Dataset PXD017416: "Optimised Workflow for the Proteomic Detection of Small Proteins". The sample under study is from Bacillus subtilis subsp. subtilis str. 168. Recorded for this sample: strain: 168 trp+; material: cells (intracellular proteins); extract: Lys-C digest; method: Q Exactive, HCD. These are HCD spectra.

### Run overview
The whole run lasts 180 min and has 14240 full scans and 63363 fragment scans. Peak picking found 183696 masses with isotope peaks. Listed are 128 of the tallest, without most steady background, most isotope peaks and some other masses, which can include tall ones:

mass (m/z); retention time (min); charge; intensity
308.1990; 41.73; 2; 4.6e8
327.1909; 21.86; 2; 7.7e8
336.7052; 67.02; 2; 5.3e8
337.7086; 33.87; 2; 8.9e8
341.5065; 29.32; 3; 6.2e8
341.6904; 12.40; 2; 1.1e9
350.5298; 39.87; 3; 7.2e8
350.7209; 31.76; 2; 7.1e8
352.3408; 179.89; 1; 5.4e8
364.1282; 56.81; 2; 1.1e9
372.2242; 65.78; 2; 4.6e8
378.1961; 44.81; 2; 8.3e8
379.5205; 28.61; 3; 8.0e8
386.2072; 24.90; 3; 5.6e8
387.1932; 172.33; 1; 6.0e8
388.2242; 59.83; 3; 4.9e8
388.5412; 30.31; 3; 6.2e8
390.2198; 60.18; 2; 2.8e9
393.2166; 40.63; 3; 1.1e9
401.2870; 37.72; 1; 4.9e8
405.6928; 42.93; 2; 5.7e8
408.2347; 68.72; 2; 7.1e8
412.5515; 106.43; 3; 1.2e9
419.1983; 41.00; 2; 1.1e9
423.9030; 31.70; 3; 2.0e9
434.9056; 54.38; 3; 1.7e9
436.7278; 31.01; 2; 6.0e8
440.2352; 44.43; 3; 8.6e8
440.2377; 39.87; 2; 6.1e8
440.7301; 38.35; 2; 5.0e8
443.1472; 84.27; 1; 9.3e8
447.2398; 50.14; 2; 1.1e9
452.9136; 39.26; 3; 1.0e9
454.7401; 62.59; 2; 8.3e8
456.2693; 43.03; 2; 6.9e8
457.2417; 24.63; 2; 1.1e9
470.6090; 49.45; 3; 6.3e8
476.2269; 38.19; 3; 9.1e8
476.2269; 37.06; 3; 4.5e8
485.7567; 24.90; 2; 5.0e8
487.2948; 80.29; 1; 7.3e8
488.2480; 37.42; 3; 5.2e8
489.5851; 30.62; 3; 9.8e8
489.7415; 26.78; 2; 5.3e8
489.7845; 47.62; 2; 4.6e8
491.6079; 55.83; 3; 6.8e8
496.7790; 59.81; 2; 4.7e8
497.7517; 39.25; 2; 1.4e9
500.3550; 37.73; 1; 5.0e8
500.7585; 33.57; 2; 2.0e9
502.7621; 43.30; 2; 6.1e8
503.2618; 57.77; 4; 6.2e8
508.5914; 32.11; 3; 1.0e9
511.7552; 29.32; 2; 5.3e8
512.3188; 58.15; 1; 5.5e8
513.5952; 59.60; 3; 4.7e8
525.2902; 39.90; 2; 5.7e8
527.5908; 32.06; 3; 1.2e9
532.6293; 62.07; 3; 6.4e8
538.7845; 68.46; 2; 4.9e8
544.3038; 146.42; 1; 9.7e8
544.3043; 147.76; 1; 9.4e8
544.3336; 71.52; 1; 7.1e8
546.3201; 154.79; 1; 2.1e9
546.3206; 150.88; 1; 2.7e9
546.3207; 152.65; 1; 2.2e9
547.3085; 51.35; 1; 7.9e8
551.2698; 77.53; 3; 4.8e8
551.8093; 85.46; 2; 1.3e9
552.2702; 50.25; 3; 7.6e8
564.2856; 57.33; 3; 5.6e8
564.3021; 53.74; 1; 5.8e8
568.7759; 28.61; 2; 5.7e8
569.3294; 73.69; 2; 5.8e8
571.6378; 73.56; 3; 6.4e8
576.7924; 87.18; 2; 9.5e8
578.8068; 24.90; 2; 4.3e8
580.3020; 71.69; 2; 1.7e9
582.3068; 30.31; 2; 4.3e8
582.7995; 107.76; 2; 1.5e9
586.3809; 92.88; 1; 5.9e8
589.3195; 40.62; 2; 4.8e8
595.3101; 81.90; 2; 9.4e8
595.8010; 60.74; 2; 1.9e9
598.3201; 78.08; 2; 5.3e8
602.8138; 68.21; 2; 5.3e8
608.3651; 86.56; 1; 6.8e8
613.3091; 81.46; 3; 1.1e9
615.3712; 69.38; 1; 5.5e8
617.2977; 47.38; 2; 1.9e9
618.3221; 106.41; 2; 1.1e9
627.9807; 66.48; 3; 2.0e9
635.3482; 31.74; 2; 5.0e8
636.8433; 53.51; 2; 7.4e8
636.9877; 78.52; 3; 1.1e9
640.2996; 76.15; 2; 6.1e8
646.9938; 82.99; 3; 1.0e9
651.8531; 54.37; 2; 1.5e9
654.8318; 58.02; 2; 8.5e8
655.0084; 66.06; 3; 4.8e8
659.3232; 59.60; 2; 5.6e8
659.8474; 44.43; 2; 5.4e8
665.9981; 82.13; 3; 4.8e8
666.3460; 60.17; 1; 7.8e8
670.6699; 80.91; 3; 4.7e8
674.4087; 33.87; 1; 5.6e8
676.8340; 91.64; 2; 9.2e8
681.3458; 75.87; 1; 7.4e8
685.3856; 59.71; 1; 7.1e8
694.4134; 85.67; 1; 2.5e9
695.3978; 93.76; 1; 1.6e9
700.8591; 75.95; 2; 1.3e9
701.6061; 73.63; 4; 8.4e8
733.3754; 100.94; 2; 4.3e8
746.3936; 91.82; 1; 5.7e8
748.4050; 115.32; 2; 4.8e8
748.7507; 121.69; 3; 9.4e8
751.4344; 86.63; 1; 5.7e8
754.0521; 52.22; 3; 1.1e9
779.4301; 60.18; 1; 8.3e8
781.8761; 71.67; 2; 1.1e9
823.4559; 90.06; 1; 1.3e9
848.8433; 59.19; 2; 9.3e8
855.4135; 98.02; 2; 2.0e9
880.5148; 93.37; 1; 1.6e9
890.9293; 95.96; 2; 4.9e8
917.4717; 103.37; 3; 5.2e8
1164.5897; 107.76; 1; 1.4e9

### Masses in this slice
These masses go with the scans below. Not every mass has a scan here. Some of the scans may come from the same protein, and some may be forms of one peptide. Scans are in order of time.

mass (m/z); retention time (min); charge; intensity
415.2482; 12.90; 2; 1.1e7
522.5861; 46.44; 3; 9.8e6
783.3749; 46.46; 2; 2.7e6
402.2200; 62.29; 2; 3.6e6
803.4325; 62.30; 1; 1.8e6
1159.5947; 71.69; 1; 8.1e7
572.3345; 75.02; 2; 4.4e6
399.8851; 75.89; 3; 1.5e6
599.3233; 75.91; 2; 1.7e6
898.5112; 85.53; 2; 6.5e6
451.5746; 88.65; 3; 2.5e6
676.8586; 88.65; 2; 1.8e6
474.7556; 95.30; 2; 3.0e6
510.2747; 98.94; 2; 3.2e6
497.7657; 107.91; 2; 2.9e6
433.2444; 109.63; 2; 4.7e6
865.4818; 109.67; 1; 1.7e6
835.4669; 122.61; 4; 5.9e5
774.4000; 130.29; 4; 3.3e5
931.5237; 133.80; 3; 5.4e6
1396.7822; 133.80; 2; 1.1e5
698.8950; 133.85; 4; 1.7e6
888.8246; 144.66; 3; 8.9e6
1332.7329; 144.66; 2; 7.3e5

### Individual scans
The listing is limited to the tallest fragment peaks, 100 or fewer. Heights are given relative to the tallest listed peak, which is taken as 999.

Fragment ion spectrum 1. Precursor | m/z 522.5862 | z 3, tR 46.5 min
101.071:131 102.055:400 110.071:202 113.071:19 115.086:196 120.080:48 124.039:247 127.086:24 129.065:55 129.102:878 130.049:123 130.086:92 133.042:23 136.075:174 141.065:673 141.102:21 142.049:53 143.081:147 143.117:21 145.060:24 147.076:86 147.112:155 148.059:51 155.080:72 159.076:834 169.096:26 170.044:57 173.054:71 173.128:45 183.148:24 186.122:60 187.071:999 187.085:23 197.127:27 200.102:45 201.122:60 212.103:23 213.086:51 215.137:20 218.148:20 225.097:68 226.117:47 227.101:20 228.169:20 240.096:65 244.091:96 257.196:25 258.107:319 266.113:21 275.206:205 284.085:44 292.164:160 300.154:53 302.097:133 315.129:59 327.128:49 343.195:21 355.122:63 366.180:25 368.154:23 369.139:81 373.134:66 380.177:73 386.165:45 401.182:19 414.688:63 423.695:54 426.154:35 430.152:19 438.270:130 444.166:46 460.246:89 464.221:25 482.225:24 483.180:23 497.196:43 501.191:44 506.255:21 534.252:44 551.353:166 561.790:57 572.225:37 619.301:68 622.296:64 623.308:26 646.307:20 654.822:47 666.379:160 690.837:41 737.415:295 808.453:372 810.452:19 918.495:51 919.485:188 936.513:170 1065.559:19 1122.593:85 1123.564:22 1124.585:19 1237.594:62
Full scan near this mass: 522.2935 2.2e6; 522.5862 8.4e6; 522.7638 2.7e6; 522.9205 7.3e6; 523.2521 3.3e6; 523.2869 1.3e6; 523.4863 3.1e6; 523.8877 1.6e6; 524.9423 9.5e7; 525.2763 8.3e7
Sequence: GEAADGEQAADLYKK [confident, 99%]
From: Protein CcdB (ccdB, P45709)
Fragment ions: 101.07 -> imm. Q, 102.06 -> imm. E, 115.09 -> int(AA-CO), 129.10 -> y(1)-H2O, 130.09 -> y(1)-NH3, 136.08 -> imm. Y, 143.08 -> int(AA), 145.06 -> int(DG-CO), 147.11 -> y(1), 159.08 -> a(2), 173.05 -> int(DG), 187.07 -> b(2), 200.10 -> int(QA), 240.10 -> b(3)-H2O, 244.09 -> int(ADG), 257.20 -> y(2)-H2O, 258.11 -> b(3), 275.21 -> y(2), 284.09 -> int(DGE-H2O), 292.16 -> int(YK), 300.15 -> int(ADL), 302.10 -> int(DGE), 315.13 -> int(GEQ), 373.13 -> int(ADGE), 386.17 -> int(GEQA), 430.15 -> int(DGEQ), 438.27 -> y(3), 444.17 -> b(5), 460.25 -> y(8)-NH3++, 483.18 -> b(6)-H2O, 501.19 -> b(6), 551.35 -> y(4), 561.79 -> y(10)++, 619.30 -> y(11)++, 646.31 -> y(12)-NH3++, 654.82 -> y(12)++, 666.38 -> y(5), 737.42 -> y(6), 808.45 -> y(7), 918.50 -> y(8)-H2O, 919.49 -> y(8)-NH3, 936.51 -> y(8), 1065.56 -> y(9), 1237.59 -> y(11)

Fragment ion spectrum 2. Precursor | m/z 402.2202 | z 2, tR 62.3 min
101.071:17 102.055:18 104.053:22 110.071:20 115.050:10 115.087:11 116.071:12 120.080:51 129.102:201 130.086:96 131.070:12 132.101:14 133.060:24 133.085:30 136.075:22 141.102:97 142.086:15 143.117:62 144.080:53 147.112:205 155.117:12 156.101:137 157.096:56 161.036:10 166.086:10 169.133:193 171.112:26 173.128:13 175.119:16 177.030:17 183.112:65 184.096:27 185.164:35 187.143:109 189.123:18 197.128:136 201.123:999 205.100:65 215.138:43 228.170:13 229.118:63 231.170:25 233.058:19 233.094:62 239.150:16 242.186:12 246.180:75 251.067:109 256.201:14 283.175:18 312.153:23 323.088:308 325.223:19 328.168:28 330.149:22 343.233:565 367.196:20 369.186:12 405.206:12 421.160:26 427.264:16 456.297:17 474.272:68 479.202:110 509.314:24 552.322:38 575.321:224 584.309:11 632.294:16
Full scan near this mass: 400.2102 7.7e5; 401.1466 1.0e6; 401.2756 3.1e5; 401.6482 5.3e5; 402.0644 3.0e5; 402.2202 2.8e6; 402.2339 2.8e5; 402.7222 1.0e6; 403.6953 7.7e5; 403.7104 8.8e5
Sequence: DITMPVK [confident, 99%]
From: Protein CcdB (ccdB, P45709)
Fragment ions: 104.05 -> imm. M, 129.10 -> y(1)-H2O, 130.09 -> y(1)-NH3, 147.11 -> y(1), 169.13 -> int(PV-CO), 187.14 -> int(IT-CO), 197.13 -> int(PV), 201.12 -> a(2), 205.10 -> int(TM-CO), 215.14 -> int(IT), 228.17 -> y(2)-H2O, 229.12 -> b(2), 233.09 -> int(TM), 246.18 -> y(2), 312.15 -> b(3)-H2O, 325.22 -> y(3)-H2O, 328.17 -> int(MPV), 330.15 -> int(TMP), 343.23 -> y(3), 474.27 -> y(4), 575.32 -> y(5)

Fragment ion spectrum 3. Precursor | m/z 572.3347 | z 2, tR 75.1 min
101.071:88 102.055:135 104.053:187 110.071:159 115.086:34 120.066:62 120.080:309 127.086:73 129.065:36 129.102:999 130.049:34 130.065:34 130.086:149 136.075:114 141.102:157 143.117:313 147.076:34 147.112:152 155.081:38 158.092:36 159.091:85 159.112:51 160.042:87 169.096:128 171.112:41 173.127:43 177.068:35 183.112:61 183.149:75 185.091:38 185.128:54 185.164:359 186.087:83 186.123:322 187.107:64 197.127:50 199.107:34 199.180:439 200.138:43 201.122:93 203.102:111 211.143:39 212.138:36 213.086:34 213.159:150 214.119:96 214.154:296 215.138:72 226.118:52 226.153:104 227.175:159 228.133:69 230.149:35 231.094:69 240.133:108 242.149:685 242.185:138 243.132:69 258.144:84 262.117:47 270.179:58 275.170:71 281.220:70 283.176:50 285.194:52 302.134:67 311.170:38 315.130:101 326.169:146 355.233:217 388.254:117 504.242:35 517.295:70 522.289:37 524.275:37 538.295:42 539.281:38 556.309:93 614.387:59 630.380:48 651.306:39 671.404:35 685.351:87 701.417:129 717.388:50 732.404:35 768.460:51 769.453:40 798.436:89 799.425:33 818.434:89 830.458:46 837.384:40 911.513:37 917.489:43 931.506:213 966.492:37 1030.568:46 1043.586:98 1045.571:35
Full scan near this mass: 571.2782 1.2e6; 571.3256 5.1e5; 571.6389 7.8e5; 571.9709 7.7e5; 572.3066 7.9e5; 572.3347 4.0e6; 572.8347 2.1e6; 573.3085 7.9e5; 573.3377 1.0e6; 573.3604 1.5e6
Sequence: IVTEAIELGAK [confident, 99%]
From: Protein CcdB (ccdB, P45709)
Fragment ions: 102.06 -> imm. E, 129.10 -> y(1)-H2O, 130.09 -> y(1)-NH3, 147.11 -> y(1), 185.16 -> a(2), 200.14 -> y(2)-H2O, 201.12 -> y(2)-NH3, 213.16 -> b(2), 258.14 -> y(3)-NH3, 275.17 -> y(3), 388.25 -> y(4), 517.30 -> y(5), 630.38 -> y(6), 701.42 -> y(7), 830.46 -> y(8), 931.51 -> y(9), 1030.57 -> y(10)

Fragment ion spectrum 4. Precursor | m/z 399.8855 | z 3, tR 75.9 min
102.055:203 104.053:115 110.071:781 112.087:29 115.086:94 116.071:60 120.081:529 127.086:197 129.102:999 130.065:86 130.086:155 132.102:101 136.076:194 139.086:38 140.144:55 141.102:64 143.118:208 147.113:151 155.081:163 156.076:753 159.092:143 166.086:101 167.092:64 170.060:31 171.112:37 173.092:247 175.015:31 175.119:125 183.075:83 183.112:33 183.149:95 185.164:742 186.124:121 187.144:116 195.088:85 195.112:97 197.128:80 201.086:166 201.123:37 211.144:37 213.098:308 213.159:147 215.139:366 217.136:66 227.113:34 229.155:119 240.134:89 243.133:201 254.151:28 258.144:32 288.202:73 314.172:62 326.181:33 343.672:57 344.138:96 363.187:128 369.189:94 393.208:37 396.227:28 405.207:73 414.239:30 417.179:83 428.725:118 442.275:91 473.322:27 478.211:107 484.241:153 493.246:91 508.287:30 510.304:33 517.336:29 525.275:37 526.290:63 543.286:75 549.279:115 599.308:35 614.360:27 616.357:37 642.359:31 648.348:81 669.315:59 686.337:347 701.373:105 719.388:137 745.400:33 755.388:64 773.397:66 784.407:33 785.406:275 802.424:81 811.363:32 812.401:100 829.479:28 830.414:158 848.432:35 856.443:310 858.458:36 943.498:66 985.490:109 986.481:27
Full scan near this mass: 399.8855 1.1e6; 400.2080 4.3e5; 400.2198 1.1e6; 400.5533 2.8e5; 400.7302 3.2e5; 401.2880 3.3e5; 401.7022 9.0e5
Sequence: VLEAVSRVMGH [confident, 99%]
From: Protein CcdB (ccdB, P45709)
Fragment ions: 102.06 -> imm. E, 104.05 -> imm. M, 110.07 -> imm. H, 112.09 -> imm. R-NH3, 156.08 -> y(1), 185.16 -> a(2), 195.09 -> y(2)-H2O, 213.10 -> y(2), 213.16 -> b(2), 240.13 -> int(AVS-H2O), 258.14 -> int(AVS), 314.17 -> int(LEA), 343.67 -> y(6)++, 344.14 -> y(3), 393.21 -> y(7)++, 428.73 -> y(8)++, 442.28 -> int(VSRV), 484.24 -> y(9)-H2O++, 493.25 -> y(9)++, 599.31 -> y(5), 669.32 -> y(6)-NH3, 686.34 -> y(6), 785.41 -> y(7), 856.44 -> y(8), 985.49 -> y(9)

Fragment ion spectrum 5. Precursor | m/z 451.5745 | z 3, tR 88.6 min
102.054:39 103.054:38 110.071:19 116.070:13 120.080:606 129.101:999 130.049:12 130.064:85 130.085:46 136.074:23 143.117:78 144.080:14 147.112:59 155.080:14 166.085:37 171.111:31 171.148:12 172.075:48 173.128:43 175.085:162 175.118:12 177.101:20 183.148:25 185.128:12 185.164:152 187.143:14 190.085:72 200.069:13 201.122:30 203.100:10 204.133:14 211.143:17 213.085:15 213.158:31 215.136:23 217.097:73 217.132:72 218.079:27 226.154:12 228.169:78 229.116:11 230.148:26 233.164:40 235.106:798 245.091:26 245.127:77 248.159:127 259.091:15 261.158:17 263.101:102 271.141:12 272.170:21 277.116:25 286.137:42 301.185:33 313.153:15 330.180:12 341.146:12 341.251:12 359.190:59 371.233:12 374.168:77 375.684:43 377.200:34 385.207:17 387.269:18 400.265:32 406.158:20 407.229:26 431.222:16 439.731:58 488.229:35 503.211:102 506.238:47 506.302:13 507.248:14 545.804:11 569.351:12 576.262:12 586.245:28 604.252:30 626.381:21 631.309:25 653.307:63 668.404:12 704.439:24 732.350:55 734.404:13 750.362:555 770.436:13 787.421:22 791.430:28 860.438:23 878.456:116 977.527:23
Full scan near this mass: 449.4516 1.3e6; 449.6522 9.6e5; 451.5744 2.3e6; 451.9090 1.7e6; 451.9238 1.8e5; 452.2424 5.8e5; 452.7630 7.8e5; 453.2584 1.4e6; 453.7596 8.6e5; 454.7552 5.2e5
Sequence: DFIVKPFEETK [confident, 99%]
From: Protein CcdB (ccdB, P45709)
Fragment ions: 102.05 -> imm. E, 116.07 -> y(2)-NH3++, 120.08 -> imm. F, 129.10 -> y(1)-H2O, 130.09 -> y(1)-NH3, 147.11 -> y(1), 185.16 -> int(IV-CO), 213.16 -> int(IV), 217.13 -> int(PF-CO), 226.15 -> int(KP), 228.17 -> int(VK), 230.15 -> y(2)-H2O, 233.16 -> int(FI-CO), 235.11 -> a(2), 245.09 -> b(2)-H2O, 245.13 -> int(PF), 248.16 -> y(2), 259.09 -> int(EE), 261.16 -> int(FI), 263.10 -> b(2), 277.12 -> int(FE), 341.25 -> int(IVK), 359.19 -> y(3)-H2O, 374.17 -> int(PFE), 375.68 -> y(6)++, 377.20 -> y(3), 406.16 -> int(FEE), 431.22 -> y(7)-NH3++, 439.73 -> y(7)++, 488.23 -> y(4)-H2O, 503.21 -> int(PFEE), 506.24 -> y(4), 545.80 -> y(9)++, 604.25 -> int(PFEET), 653.31 -> y(5), 732.35 -> y(6)-H2O, 750.36 -> y(6), 860.44 -> y(7)-H2O, 878.46 -> y(7), 977.53 -> y(8)

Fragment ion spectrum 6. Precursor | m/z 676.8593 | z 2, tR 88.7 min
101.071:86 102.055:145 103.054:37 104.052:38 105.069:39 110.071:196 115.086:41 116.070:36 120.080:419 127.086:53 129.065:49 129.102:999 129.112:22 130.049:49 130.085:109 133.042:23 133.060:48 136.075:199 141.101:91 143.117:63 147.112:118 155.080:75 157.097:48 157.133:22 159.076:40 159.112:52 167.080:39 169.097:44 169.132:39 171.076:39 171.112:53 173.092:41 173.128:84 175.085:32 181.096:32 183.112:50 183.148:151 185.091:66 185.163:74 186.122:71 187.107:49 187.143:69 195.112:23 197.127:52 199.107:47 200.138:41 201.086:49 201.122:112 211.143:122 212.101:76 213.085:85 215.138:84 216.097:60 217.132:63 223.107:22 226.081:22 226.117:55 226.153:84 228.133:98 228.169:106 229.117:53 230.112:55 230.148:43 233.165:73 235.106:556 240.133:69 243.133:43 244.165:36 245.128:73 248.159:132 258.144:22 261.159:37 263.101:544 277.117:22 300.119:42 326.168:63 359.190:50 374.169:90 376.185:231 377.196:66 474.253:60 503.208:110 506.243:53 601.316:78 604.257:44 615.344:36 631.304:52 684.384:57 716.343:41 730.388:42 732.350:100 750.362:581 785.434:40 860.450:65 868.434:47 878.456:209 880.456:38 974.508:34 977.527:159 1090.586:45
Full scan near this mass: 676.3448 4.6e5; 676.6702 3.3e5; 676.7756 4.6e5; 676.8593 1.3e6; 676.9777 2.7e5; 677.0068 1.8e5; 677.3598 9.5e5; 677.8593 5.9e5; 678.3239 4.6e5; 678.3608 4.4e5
The same neutral mass as scan 5, in a different charge state and at about the same time. The peaks in common include that scan's b(2), y(1), y(2), y(4), y(6), y(7) and y(8).
Sequence: DFIVKPFEETK [confident, 99%]
From: Protein CcdB (ccdB, P45709)
Fragment ions: 102.06 -> imm. E, 120.08 -> imm. F, 129.10 -> y(1)-H2O, 130.09 -> y(1)-NH3, 147.11 -> y(1), 230.15 -> y(2)-H2O, 235.11 -> a(2), 248.16 -> y(2), 263.10 -> b(2), 359.19 -> y(3)-H2O, 374.17 -> int(PFE), 376.19 -> b(3), 503.21 -> int(PFEE), 506.24 -> y(4), 604.26 -> int(PFEET), 732.35 -> y(6)-H2O, 750.36 -> y(6), 860.45 -> y(7)-H2O, 878.46 -> y(7), 977.53 -> y(8)

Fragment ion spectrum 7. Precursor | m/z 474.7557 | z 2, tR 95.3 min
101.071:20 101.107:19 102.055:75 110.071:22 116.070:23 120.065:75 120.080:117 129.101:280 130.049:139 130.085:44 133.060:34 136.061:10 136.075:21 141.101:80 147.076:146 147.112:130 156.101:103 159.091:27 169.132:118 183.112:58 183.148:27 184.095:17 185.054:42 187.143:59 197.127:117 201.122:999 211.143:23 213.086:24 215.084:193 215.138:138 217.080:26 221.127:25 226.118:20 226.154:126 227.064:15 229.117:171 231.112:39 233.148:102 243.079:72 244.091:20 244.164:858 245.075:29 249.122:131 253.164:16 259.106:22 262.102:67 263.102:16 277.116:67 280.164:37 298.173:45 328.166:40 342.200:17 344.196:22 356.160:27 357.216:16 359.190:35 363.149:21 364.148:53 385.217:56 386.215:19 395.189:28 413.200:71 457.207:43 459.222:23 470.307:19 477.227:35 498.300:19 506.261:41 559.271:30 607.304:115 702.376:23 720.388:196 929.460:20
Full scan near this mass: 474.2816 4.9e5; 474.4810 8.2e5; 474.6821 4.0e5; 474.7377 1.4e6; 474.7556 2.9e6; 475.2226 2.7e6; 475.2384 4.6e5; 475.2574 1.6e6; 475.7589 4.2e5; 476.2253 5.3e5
Sequence: DILTFDPK [confident, 99%]
From: Protein CcdB (ccdB, P45709)
Fragment ions: 101.11 -> imm. K, 120.08 -> imm. F, 129.10 -> y(1)-H2O, 130.09 -> y(1)-NH3, 147.11 -> y(1), 187.14 -> int(LT-CO), 197.13 -> int(LT-H2O), 201.12 -> a(2), 213.09 -> int(DP), 215.14 -> int(LT), 221.13 -> int(TF-CO), 226.15 -> y(2)-H2O, 229.12 -> b(2), 231.11 -> int(TF-H2O), 244.16 -> y(2), 249.12 -> int(TF), 263.10 -> int(FD), 342.20 -> b(3), 359.19 -> y(3), 364.15 -> int(TFD), 506.26 -> y(4), 607.30 -> y(5), 702.38 -> y(6)-H2O, 720.39 -> y(6)

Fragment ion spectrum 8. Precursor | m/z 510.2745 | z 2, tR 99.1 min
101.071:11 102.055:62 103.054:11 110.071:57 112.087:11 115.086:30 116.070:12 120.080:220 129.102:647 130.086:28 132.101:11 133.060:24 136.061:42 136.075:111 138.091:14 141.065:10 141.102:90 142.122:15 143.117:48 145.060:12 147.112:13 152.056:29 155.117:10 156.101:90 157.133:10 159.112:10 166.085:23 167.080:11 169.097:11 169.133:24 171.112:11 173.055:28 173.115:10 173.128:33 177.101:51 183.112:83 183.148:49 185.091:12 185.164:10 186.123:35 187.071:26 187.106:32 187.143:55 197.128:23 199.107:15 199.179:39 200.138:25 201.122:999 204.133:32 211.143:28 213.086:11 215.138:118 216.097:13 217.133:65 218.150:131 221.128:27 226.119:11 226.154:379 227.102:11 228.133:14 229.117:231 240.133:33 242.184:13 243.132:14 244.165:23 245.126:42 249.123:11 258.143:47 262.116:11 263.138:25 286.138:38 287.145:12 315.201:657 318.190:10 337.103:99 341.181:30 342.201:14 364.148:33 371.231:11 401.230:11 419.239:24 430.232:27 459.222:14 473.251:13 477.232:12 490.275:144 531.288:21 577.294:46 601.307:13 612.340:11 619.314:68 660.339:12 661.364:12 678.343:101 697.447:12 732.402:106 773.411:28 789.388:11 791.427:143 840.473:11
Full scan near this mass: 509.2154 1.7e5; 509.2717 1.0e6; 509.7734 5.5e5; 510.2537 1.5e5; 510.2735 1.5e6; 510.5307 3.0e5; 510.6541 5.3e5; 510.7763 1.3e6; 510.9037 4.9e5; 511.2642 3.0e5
Relative to scan 7, this peptide measures about 71.04 Da heavier. Shared peaks include scan 7's b(2) and b(3). Moved by the same mass: that scan's y(1) to 218.15 (y(2) here), y(2) to 315.20 (y(3) here), y(3) to 430.23 (y(4) here), y(4) to 577.29 (y(5) here), y(5) to 678.34 (y(6) here).
Sequence: DILTFDPKA [confident, 99%]
From: Protein CcdB (ccdB, P45709)
Fragment ions: 120.08 -> imm. F, 185.09 -> int(DP-CO), 187.14 -> int(LT-CO), 197.13 -> int(LT-H2O), 200.14 -> y(2)-H2O, 201.12 -> a(2), 213.09 -> int(DP), 215.14 -> int(LT), 218.15 -> y(2), 221.13 -> int(TF-CO), 226.15 -> int(PK), 229.12 -> b(2), 249.12 -> int(TF), 315.20 -> y(3), 341.18 -> int(DPK), 342.20 -> b(3), 364.15 -> int(TFD), 430.23 -> y(4), 477.23 -> int(LTFD), 577.29 -> y(5), 660.34 -> y(6)-H2O, 678.34 -> y(6), 773.41 -> y(7)-H2O, 791.43 -> y(7)

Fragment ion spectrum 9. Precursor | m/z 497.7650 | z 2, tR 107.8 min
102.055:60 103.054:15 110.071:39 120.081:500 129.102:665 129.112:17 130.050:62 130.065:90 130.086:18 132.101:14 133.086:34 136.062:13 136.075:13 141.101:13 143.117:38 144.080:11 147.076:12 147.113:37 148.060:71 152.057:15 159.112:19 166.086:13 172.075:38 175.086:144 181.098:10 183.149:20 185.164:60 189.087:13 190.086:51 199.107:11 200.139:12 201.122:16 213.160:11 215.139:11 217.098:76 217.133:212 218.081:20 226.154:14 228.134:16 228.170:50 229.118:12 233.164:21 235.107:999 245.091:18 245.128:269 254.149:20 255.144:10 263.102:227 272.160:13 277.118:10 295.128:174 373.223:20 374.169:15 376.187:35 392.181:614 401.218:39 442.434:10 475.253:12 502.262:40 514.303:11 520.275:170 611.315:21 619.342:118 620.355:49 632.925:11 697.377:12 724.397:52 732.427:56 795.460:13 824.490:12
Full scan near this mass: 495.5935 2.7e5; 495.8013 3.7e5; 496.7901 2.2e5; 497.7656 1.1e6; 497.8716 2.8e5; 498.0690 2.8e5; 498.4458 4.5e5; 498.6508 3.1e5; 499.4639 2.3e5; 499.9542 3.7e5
Relative to scan 5, the neutral mass is about 358.19 Da lighter. Shared peaks include that scan's b(2). Shifted by that mass: scan 5's y(5) to 295.13 (y(2) here), y(6) to 392.18 (y(3) here), y(7) to 520.28 (y(4) here), y(8) to 619.34 (y(5) here).
Sequence: DFIVKPFE [confident, 99%]
From: Protein CcdB (ccdB, P45709)
Fragment ions: 102.06 -> imm. E, 120.08 -> imm. F, 130.05 -> y(1)-H2O, 148.06 -> y(1), 185.16 -> int(IV-CO), 213.16 -> int(IV), 217.13 -> int(PF-CO), 226.15 -> int(KP), 228.17 -> int(VK), 235.11 -> a(2), 245.09 -> b(2)-H2O, 245.13 -> int(PF), 263.10 -> b(2), 277.12 -> y(2)-H2O, 295.13 -> y(2), 373.22 -> int(KPF), 374.17 -> y(3)-H2O, 376.19 -> b(3), 392.18 -> y(3), 475.25 -> b(4), 502.26 -> y(4)-H2O, 520.28 -> y(4), 619.34 -> y(5), 732.43 -> y(6)

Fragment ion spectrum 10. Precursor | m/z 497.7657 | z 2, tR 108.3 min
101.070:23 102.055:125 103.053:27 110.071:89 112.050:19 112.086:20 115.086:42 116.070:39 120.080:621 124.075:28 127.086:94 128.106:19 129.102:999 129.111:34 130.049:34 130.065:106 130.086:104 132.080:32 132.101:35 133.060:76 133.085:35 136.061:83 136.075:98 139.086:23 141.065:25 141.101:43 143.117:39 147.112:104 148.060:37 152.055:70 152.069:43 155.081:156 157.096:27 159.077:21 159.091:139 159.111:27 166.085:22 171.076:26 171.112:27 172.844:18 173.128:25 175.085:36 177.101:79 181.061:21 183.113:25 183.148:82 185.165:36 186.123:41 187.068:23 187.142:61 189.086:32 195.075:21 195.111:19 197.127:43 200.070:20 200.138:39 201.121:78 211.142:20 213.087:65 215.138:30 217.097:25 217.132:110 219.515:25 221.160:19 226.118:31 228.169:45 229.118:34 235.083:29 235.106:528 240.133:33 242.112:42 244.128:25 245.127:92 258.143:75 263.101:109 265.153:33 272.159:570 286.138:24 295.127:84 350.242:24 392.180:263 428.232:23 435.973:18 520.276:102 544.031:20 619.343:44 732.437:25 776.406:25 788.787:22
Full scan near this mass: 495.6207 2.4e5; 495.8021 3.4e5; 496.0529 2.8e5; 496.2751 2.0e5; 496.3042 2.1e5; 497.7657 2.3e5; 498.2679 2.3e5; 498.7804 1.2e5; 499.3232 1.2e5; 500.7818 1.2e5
Same precursor as scan 9. Recurring here: scan 9's b(2), y(1), y(2), y(3), y(4) and y(5).
Sequence: DFIVKPFE [leaning, 80%]
From: Protein CcdB (ccdB, P45709), if the peptide is right
Fragment ions: 102.06 -> imm. E, 120.08 -> imm. F, 130.05 -> y(1)-H2O, 148.06 -> y(1), 235.11 -> a(2), 263.10 -> b(2), 295.13 -> y(2), 392.18 -> y(3), 520.28 -> y(4), 619.34 -> y(5)

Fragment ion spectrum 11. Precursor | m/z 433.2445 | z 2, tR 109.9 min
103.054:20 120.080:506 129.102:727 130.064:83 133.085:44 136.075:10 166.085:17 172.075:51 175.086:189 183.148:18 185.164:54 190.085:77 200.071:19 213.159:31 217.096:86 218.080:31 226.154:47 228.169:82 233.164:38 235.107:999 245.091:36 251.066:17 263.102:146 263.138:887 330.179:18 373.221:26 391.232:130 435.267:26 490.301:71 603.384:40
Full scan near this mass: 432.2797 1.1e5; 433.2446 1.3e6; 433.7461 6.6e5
Compared with scan 9, this peptide measures about 129.04 Da lighter. Recurring here: scan 9's b(2). Shifted by that mass: scan 9's y(2) to 166.09 (y(1) here), y(3) to 263.14 (y(2) here), y(4) to 391.23 (y(3) here), y(5) to 490.30 (y(4) here), y(6) to 603.38 (y(5) here).
Sequence: DFIVKPF [confident, 99%]
From: Protein CcdB (ccdB, P45709) (or a close relative)
Fragment ions: 120.08 -> imm. F, 166.09 -> y(1), 185.16 -> int(IV-CO), 213.16 -> int(IV), 226.15 -> int(KP), 228.17 -> int(VK), 235.11 -> a(2), 245.09 -> b(2)-H2O, 263.10 -> b(2), 263.14 -> y(2), 373.22 -> y(3)-H2O, 391.23 -> y(3), 490.30 -> y(4), 603.38 -> y(5)

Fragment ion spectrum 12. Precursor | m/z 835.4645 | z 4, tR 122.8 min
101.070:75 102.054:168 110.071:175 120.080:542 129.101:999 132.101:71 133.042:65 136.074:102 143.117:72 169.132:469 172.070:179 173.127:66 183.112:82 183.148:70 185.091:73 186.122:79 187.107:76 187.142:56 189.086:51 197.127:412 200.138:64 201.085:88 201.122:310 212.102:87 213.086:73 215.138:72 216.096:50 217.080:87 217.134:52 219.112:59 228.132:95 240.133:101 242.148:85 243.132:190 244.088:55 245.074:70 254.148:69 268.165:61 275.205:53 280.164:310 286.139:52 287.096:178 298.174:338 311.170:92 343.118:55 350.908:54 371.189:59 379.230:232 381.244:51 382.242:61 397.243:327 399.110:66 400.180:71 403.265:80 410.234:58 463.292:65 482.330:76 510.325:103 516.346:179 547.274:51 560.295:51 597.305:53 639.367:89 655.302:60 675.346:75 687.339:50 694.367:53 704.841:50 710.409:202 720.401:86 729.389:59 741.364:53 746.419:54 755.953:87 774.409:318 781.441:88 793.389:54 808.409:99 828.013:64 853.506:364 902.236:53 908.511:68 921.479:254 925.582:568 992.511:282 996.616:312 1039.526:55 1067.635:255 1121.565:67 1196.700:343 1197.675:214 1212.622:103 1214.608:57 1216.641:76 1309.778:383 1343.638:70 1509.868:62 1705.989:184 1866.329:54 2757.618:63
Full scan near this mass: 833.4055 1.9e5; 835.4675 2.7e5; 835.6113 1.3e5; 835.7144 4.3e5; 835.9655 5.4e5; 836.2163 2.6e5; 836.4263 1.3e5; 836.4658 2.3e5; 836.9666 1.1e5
Sequence: KIGM(+15.99)TQVFAENGDLIPVTVIEAAPNVVLQKK [fairly confident, 90%]
From: Large ribosomal subunit protein uL3 (rplC, P42920)
Fragment ions: 101.07 -> imm. Q, 102.05 -> imm. E, 120.08 -> imm. F, 129.10 -> y(1)-H2O, 240.13 -> int(AAP), 275.21 -> y(2), 280.16 -> int(PVT-H2O), 286.14 -> int(GDL), 287.10 -> int(NGD), 298.17 -> int(PVT), 311.17 -> int(PNV), 382.24 -> b(4)-CH4SO, 397.24 -> int(PVTV), 400.18 -> int(NGDL), 403.27 -> y(3), 410.23 -> int(PNVV), 463.29 -> y(8)++, 510.33 -> int(PVTVI), 516.35 -> y(4), 639.37 -> int(PVTVIE), 675.35 -> b(6), 746.42 -> a(7), 774.41 -> b(7), 808.41 -> b(15)-H2O++, 853.51 -> y(16)++, 921.48 -> b(8), 925.58 -> y(8), 992.51 -> b(9), 996.62 -> y(9), 1067.64 -> y(10), 1121.57 -> b(10), 1196.70 -> y(11), 1309.78 -> y(12), 1509.87 -> y(14), 1705.99 -> y(16)

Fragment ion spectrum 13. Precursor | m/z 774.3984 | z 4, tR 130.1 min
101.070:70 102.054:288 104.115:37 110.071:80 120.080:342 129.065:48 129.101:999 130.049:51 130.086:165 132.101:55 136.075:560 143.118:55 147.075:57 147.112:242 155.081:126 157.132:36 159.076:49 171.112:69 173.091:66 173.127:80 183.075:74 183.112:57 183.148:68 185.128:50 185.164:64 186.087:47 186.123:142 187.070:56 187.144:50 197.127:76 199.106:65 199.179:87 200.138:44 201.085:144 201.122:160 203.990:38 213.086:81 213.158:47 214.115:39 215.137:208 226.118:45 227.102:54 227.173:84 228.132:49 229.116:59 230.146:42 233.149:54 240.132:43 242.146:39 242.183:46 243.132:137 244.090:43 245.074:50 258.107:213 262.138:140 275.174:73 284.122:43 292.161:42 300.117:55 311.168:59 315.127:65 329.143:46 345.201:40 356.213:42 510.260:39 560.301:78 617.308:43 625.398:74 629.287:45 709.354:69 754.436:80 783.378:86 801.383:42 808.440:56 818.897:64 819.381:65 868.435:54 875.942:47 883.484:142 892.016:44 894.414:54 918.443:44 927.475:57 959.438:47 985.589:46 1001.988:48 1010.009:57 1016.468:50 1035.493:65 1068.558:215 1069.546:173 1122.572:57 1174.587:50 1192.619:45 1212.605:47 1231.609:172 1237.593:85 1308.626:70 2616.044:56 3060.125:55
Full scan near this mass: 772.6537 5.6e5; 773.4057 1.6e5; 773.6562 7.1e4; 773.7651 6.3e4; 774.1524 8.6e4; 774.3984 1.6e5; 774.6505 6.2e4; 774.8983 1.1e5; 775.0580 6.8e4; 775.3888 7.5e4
Sequence: IREILEEANYIIAGEAADGEQAADLYKK at M+1 [fairly confident, 90%]
From: Protein CcdB (ccdB, P45709)
Fragment ions: 101.07 -> imm. Q, 102.05 -> imm. E, 129.10 -> y(1)-H2O, 130.09 -> y(1)-NH3, 136.08 -> imm. Y, 147.11 -> y(1), 242.15 -> int(IAG), 244.09 -> int(ADG), 258.11 -> int(AGE), 315.13 -> int(EAN), 329.14 -> int(EQA), 356.21 -> int(EIL), 625.40 -> b(5), 754.44 -> b(6), 783.38 -> y(15)++, 808.44 -> y(7), 818.90 -> y(16)++, 883.48 -> b(7), 1068.56 -> b(9), 1122.57 -> y(10), 1231.61 -> b(10), 1237.59 -> y(11), 1308.63 -> y(12)

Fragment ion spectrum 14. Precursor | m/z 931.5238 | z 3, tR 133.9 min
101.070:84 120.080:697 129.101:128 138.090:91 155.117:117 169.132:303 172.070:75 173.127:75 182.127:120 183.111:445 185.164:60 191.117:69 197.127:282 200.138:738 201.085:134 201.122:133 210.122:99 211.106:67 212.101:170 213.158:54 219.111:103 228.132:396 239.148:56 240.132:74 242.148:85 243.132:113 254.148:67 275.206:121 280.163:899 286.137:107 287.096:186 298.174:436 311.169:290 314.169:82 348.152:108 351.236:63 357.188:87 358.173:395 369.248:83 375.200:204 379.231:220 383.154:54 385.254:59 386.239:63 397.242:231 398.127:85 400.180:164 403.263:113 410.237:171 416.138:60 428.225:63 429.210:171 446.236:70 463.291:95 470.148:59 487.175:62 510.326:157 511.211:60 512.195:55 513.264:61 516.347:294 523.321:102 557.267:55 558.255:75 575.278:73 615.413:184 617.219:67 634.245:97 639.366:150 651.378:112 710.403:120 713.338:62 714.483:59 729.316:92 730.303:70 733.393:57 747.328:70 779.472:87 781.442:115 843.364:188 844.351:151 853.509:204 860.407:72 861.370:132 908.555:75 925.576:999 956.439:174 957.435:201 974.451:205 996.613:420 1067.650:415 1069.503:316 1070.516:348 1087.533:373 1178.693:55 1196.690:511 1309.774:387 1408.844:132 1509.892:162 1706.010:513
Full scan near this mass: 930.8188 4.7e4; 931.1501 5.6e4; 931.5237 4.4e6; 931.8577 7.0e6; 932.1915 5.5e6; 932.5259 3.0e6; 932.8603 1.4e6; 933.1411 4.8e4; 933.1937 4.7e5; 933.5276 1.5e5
Compared with scan 12, this peptide measures about 546.28 Da lighter. Recurring here: scan 12's y(8)++, y(9), y(10), y(11), y(12), y(14), y(16) and y(16)++. Shifted by that mass: scan 12's b(7) to 228.13 (b(2) here), b(8) to 375.20 (b(3) here), b(9) to 446.24 (b(4) here), b(10) to 575.28 (b(5) here).
Sequence: QVFAENGDLIPVTVIEAAPNVVLQKK [confident, 99%]
From: Large ribosomal subunit protein uL3 (rplC, P42920)
Fragment ions: 101.07 -> a(1), 120.08 -> imm. F, 129.10 -> y(1)-H2O, 169.13 -> int(PV-CO), 172.07 -> int(NG), 173.13 -> int(VT-CO), 183.11 -> int(VT-H2O), 185.16 -> int(VI-CO), 191.12 -> int(FA-CO), 197.13 -> int(PV), 200.14 -> a(2), 201.09 -> int(AE), 201.12 -> int(VT), 210.12 -> b(2)-H2O, 211.11 -> b(2)-NH3, 212.10 -> int(PN), 213.16 -> int(VI), 219.11 -> int(FA), 228.13 -> b(2), 240.13 -> int(AAP), 242.15 -> int(LQ), 243.13 -> int(IE), 275.21 -> y(2), 280.16 -> int(PVT-H2O), 286.14 -> int(GDL), 287.10 -> int(NGD), 298.17 -> int(PVT), 311.17 -> int(PNV), 314.17 -> int(IEA), 348.15 -> int(FAE), 357.19 -> b(3)-H2O, 358.17 -> b(3)-NH3, 375.20 -> b(3), 385.25 -> y(3)-H2O, 386.24 -> y(3)-NH3, 397.24 -> int(PVTV), 400.18 -> int(NGDL), 403.26 -> y(3), 410.24 -> int(PNVV), 416.14 -> int(ENGD), 428.23 -> b(4)-H2O, 429.21 -> b(4)-NH3, 446.24 -> b(4), 463.29 -> y(8)++, 510.33 -> int(PVTVI), 516.35 -> y(4), 523.32 -> int(PNVVL), 557.27 -> b(5)-H2O, 558.26 -> b(5)-NH3, 575.28 -> b(5), 615.41 -> y(5), 639.37 -> int(PVTVIE), 651.38 -> int(PNVVLQ), 714.48 -> y(6), 729.32 -> b(7)-NH3, 843.36 -> b(8)-H2O, 853.51 -> y(16)++, 861.37 -> b(8), 908.56 -> y(8)-NH3, 925.58 -> y(8), 956.44 -> b(9)-H2O, 957.44 -> b(9)-H2O iso1, 974.45 -> b(9), 996.61 -> y(9), 1067.65 -> y(10), 1070.52 -> b(10)-NH3, 1087.53 -> b(10), 1196.69 -> y(11), 1309.77 -> y(12), 1408.84 -> y(13), 1509.89 -> y(14), 1706.01 -> y(16)

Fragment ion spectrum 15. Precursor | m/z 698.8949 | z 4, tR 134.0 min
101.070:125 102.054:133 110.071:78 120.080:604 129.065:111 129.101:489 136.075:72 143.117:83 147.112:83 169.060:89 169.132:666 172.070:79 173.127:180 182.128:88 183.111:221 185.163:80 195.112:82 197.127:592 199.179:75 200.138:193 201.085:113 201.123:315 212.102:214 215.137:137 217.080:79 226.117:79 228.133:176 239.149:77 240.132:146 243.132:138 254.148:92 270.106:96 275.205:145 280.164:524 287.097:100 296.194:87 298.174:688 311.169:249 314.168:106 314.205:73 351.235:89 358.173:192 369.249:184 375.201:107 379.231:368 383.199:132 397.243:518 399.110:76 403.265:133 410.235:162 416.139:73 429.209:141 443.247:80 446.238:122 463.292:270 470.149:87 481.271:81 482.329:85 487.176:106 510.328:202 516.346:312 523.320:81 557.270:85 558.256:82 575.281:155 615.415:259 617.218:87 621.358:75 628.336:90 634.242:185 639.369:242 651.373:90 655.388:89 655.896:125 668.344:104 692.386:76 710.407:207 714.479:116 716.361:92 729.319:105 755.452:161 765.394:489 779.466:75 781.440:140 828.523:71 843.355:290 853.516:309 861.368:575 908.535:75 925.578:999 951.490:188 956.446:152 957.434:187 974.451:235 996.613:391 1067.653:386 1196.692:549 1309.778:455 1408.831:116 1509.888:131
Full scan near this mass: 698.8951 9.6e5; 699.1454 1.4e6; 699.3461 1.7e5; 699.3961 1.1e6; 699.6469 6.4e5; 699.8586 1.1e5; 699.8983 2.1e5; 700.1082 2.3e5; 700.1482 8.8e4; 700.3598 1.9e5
The same neutral mass as scan 14, at another charge and at about the same time. Shared peaks include that scan's y(8)++, y(9), y(10), y(11), y(12), y(13), y(14) and y(16)++.
Sequence: QVFAENGDLIPVTVIEAAPNVVLQKK [confident, 99%]
From: Large ribosomal subunit protein uL3 (rplC, P42920)
Fragment ions: 101.07 -> a(1), 102.05 -> imm. E, 120.08 -> imm. F, 129.10 -> y(1)-H2O, 147.11 -> y(1), 169.13 -> int(PV-CO), 172.07 -> int(NG), 173.13 -> int(VT-CO), 183.11 -> int(VT-H2O), 197.13 -> int(PV), 200.14 -> a(2), 201.09 -> int(AE), 201.12 -> int(VT), 212.10 -> int(PN), 215.14 -> int(IE-CO), 228.13 -> b(2), 240.13 -> int(AAP), 243.13 -> int(IE), 275.21 -> y(2), 280.16 -> int(PVT-H2O), 287.10 -> int(NGD), 296.19 -> int(TVI-H2O), 298.17 -> int(PVT), 311.17 -> int(PNV), 314.17 -> int(IEA), 314.21 -> int(TVI), 358.17 -> b(3)-NH3, 375.20 -> b(3), 397.24 -> int(PVTV), 403.27 -> y(3), 410.24 -> int(PNVV), 416.14 -> int(ENGD), 429.21 -> b(4)-NH3, 443.25 -> int(TVIE), 446.24 -> b(4), 463.29 -> y(8)++, 510.33 -> int(PVTVI), 516.35 -> y(4), 523.32 -> int(PNVVL), 557.27 -> b(5)-H2O, 558.26 -> b(5)-NH3, 575.28 -> b(5), 615.42 -> y(5), 639.37 -> int(PVTVIE), 655.39 -> y(12)++, 655.90 -> y(12)++ iso1, 714.48 -> y(6), 729.32 -> b(7)-NH3, 755.45 -> y(14)++, 828.52 -> y(7), 843.36 -> b(8)-H2O, 853.52 -> y(16)++, 861.37 -> b(8), 925.58 -> y(8), 956.45 -> b(9)-H2O, 957.43 -> b(9)-NH3, 974.45 -> b(9), 996.61 -> y(9), 1067.65 -> y(10), 1196.69 -> y(11), 1309.78 -> y(12), 1408.83 -> y(13), 1509.89 -> y(14)

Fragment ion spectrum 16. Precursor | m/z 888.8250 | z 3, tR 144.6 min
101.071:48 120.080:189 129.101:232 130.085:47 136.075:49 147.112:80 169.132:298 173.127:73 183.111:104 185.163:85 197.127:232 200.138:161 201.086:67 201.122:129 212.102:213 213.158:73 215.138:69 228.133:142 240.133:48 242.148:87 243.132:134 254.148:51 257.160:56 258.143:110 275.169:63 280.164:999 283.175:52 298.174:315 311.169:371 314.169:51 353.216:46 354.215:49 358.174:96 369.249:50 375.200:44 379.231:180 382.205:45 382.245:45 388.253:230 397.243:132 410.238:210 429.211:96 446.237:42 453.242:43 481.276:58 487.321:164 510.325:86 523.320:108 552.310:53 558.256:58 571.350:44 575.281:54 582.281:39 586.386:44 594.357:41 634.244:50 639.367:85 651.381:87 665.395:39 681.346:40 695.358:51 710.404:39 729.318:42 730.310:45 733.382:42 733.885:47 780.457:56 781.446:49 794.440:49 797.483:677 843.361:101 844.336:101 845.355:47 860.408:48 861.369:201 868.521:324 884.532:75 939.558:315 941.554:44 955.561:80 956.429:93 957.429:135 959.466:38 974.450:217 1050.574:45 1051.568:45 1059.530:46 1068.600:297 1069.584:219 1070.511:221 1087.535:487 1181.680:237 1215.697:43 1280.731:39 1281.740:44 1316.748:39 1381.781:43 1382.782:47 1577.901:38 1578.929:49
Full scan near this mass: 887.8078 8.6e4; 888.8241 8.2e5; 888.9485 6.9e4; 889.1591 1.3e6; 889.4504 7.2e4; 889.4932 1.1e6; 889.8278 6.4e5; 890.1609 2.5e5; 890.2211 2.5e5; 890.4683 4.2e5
Against scan 14, the neutral mass is about 128.10 Da lighter. Recurring here: scan 14's b(2), b(3), b(4), b(5), b(8), b(9) and b(10). Moved by the same mass: that scan's y(2) to 147.11 (y(1) here), y(3) to 275.17 (y(2) here), y(4) to 388.25 (y(3) here), y(5) to 487.32 (y(4) here), y(6) to 586.39 (y(5) here).
Sequence: QVFAENGDLIPVTVIEAAPNVVLQK [confident, 99%]
From: Large ribosomal subunit protein uL3 (rplC, P42920)
Fragment ions: 101.07 -> a(1), 120.08 -> imm. F, 129.10 -> y(1)-H2O, 130.09 -> y(1)-NH3, 147.11 -> y(1), 169.13 -> int(PV-CO), 173.13 -> int(VT-CO), 183.11 -> int(VT-H2O), 185.16 -> int(VI-CO), 197.13 -> int(PV), 200.14 -> a(2), 201.09 -> int(AE), 201.12 -> int(VT), 212.10 -> int(PN), 213.16 -> int(VI), 215.14 -> int(IE-CO), 228.13 -> b(2), 240.13 -> int(AAP), 242.15 -> int(LQ), 243.13 -> int(IE), 257.16 -> y(2)-H2O, 258.14 -> y(2)-NH3, 275.17 -> y(2), 280.16 -> int(PVT-H2O), 298.17 -> int(PVT), 311.17 -> int(PNV), 314.17 -> int(IEA), 358.17 -> b(3)-NH3, 375.20 -> b(3), 382.21 -> int(APNV), 388.25 -> y(3), 397.24 -> int(PVTV), 410.24 -> int(PNVV), 429.21 -> b(4)-NH3, 446.24 -> b(4), 487.32 -> y(4), 510.33 -> int(PVTVI), 523.32 -> int(PNVVL), 558.26 -> b(5)-NH3, 575.28 -> b(5), 586.39 -> y(5), 639.37 -> int(PVTVIE), 651.38 -> int(PNVVLQ), 729.32 -> b(7)-NH3, 780.46 -> y(7)-NH3, 797.48 -> y(7), 843.36 -> b(8)-H2O, 844.34 -> b(8)-NH3, 861.37 -> b(8), 868.52 -> y(8), 939.56 -> y(9), 957.43 -> b(9)-NH3, 974.45 -> b(9), 1051.57 -> y(10)-NH3, 1068.60 -> y(10), 1070.51 -> b(10)-NH3, 1087.54 -> b(10), 1181.68 -> y(11)

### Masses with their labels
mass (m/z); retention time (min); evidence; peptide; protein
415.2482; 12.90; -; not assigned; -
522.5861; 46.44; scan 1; GEAADGEQAADLYKK; ccdB
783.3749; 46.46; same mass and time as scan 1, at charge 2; GEAADGEQAADLYKK; ccdB
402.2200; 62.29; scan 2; DITMPVK; ccdB
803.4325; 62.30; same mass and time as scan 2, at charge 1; DITMPVK; ccdB
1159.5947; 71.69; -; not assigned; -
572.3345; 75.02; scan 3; IVTEAIELGAK; ccdB
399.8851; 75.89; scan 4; VLEAVSRVMGH; ccdB
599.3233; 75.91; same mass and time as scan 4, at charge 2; VLEAVSRVMGH; ccdB
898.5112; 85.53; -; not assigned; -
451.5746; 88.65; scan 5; DFIVKPFEETK; ccdB
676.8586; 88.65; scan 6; DFIVKPFEETK; ccdB
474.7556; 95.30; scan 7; DILTFDPK; ccdB
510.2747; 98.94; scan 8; DILTFDPKA; ccdB
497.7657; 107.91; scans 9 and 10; DFIVKPFE; ccdB
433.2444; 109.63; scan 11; DFIVKPF; ccdB (or a close relative)
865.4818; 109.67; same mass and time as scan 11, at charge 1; DFIVKPF; ccdB (or a close relative)
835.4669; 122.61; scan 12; KIGM(+15.99)TQVFAENGDLIPVTVIEAAPNVVLQKK; rplC
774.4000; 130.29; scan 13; IREILEEANYIIAGEAADGEQAADLYKK at M+1; ccdB
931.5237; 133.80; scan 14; QVFAENGDLIPVTVIEAAPNVVLQKK; rplC
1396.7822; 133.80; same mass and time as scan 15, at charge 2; QVFAENGDLIPVTVIEAAPNVVLQKK; rplC
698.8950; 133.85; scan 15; QVFAENGDLIPVTVIEAAPNVVLQKK; rplC
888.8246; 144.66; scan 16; QVFAENGDLIPVTVIEAAPNVVLQK; rplC
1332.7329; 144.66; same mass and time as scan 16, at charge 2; QVFAENGDLIPVTVIEAAPNVVLQK; rplC

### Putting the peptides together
- Scans 1, 2, 3, 4, 5, 6, 7, 8, 9, 11 and 13: 10 peptides of Protein CcdB (ccdB, P45709). These scans cover residues 17-44, 53-59, 67-75 and 88-120 of its 120 residues. 1 of the peptides could also come from a close relative. Scan 10 may belong here too.
- Scans 12, 14, 15 and 16: 3 peptides of Large ribosomal subunit protein uL3 (rplC, P42920). These scans cover residues 9-39 of its 209 residues.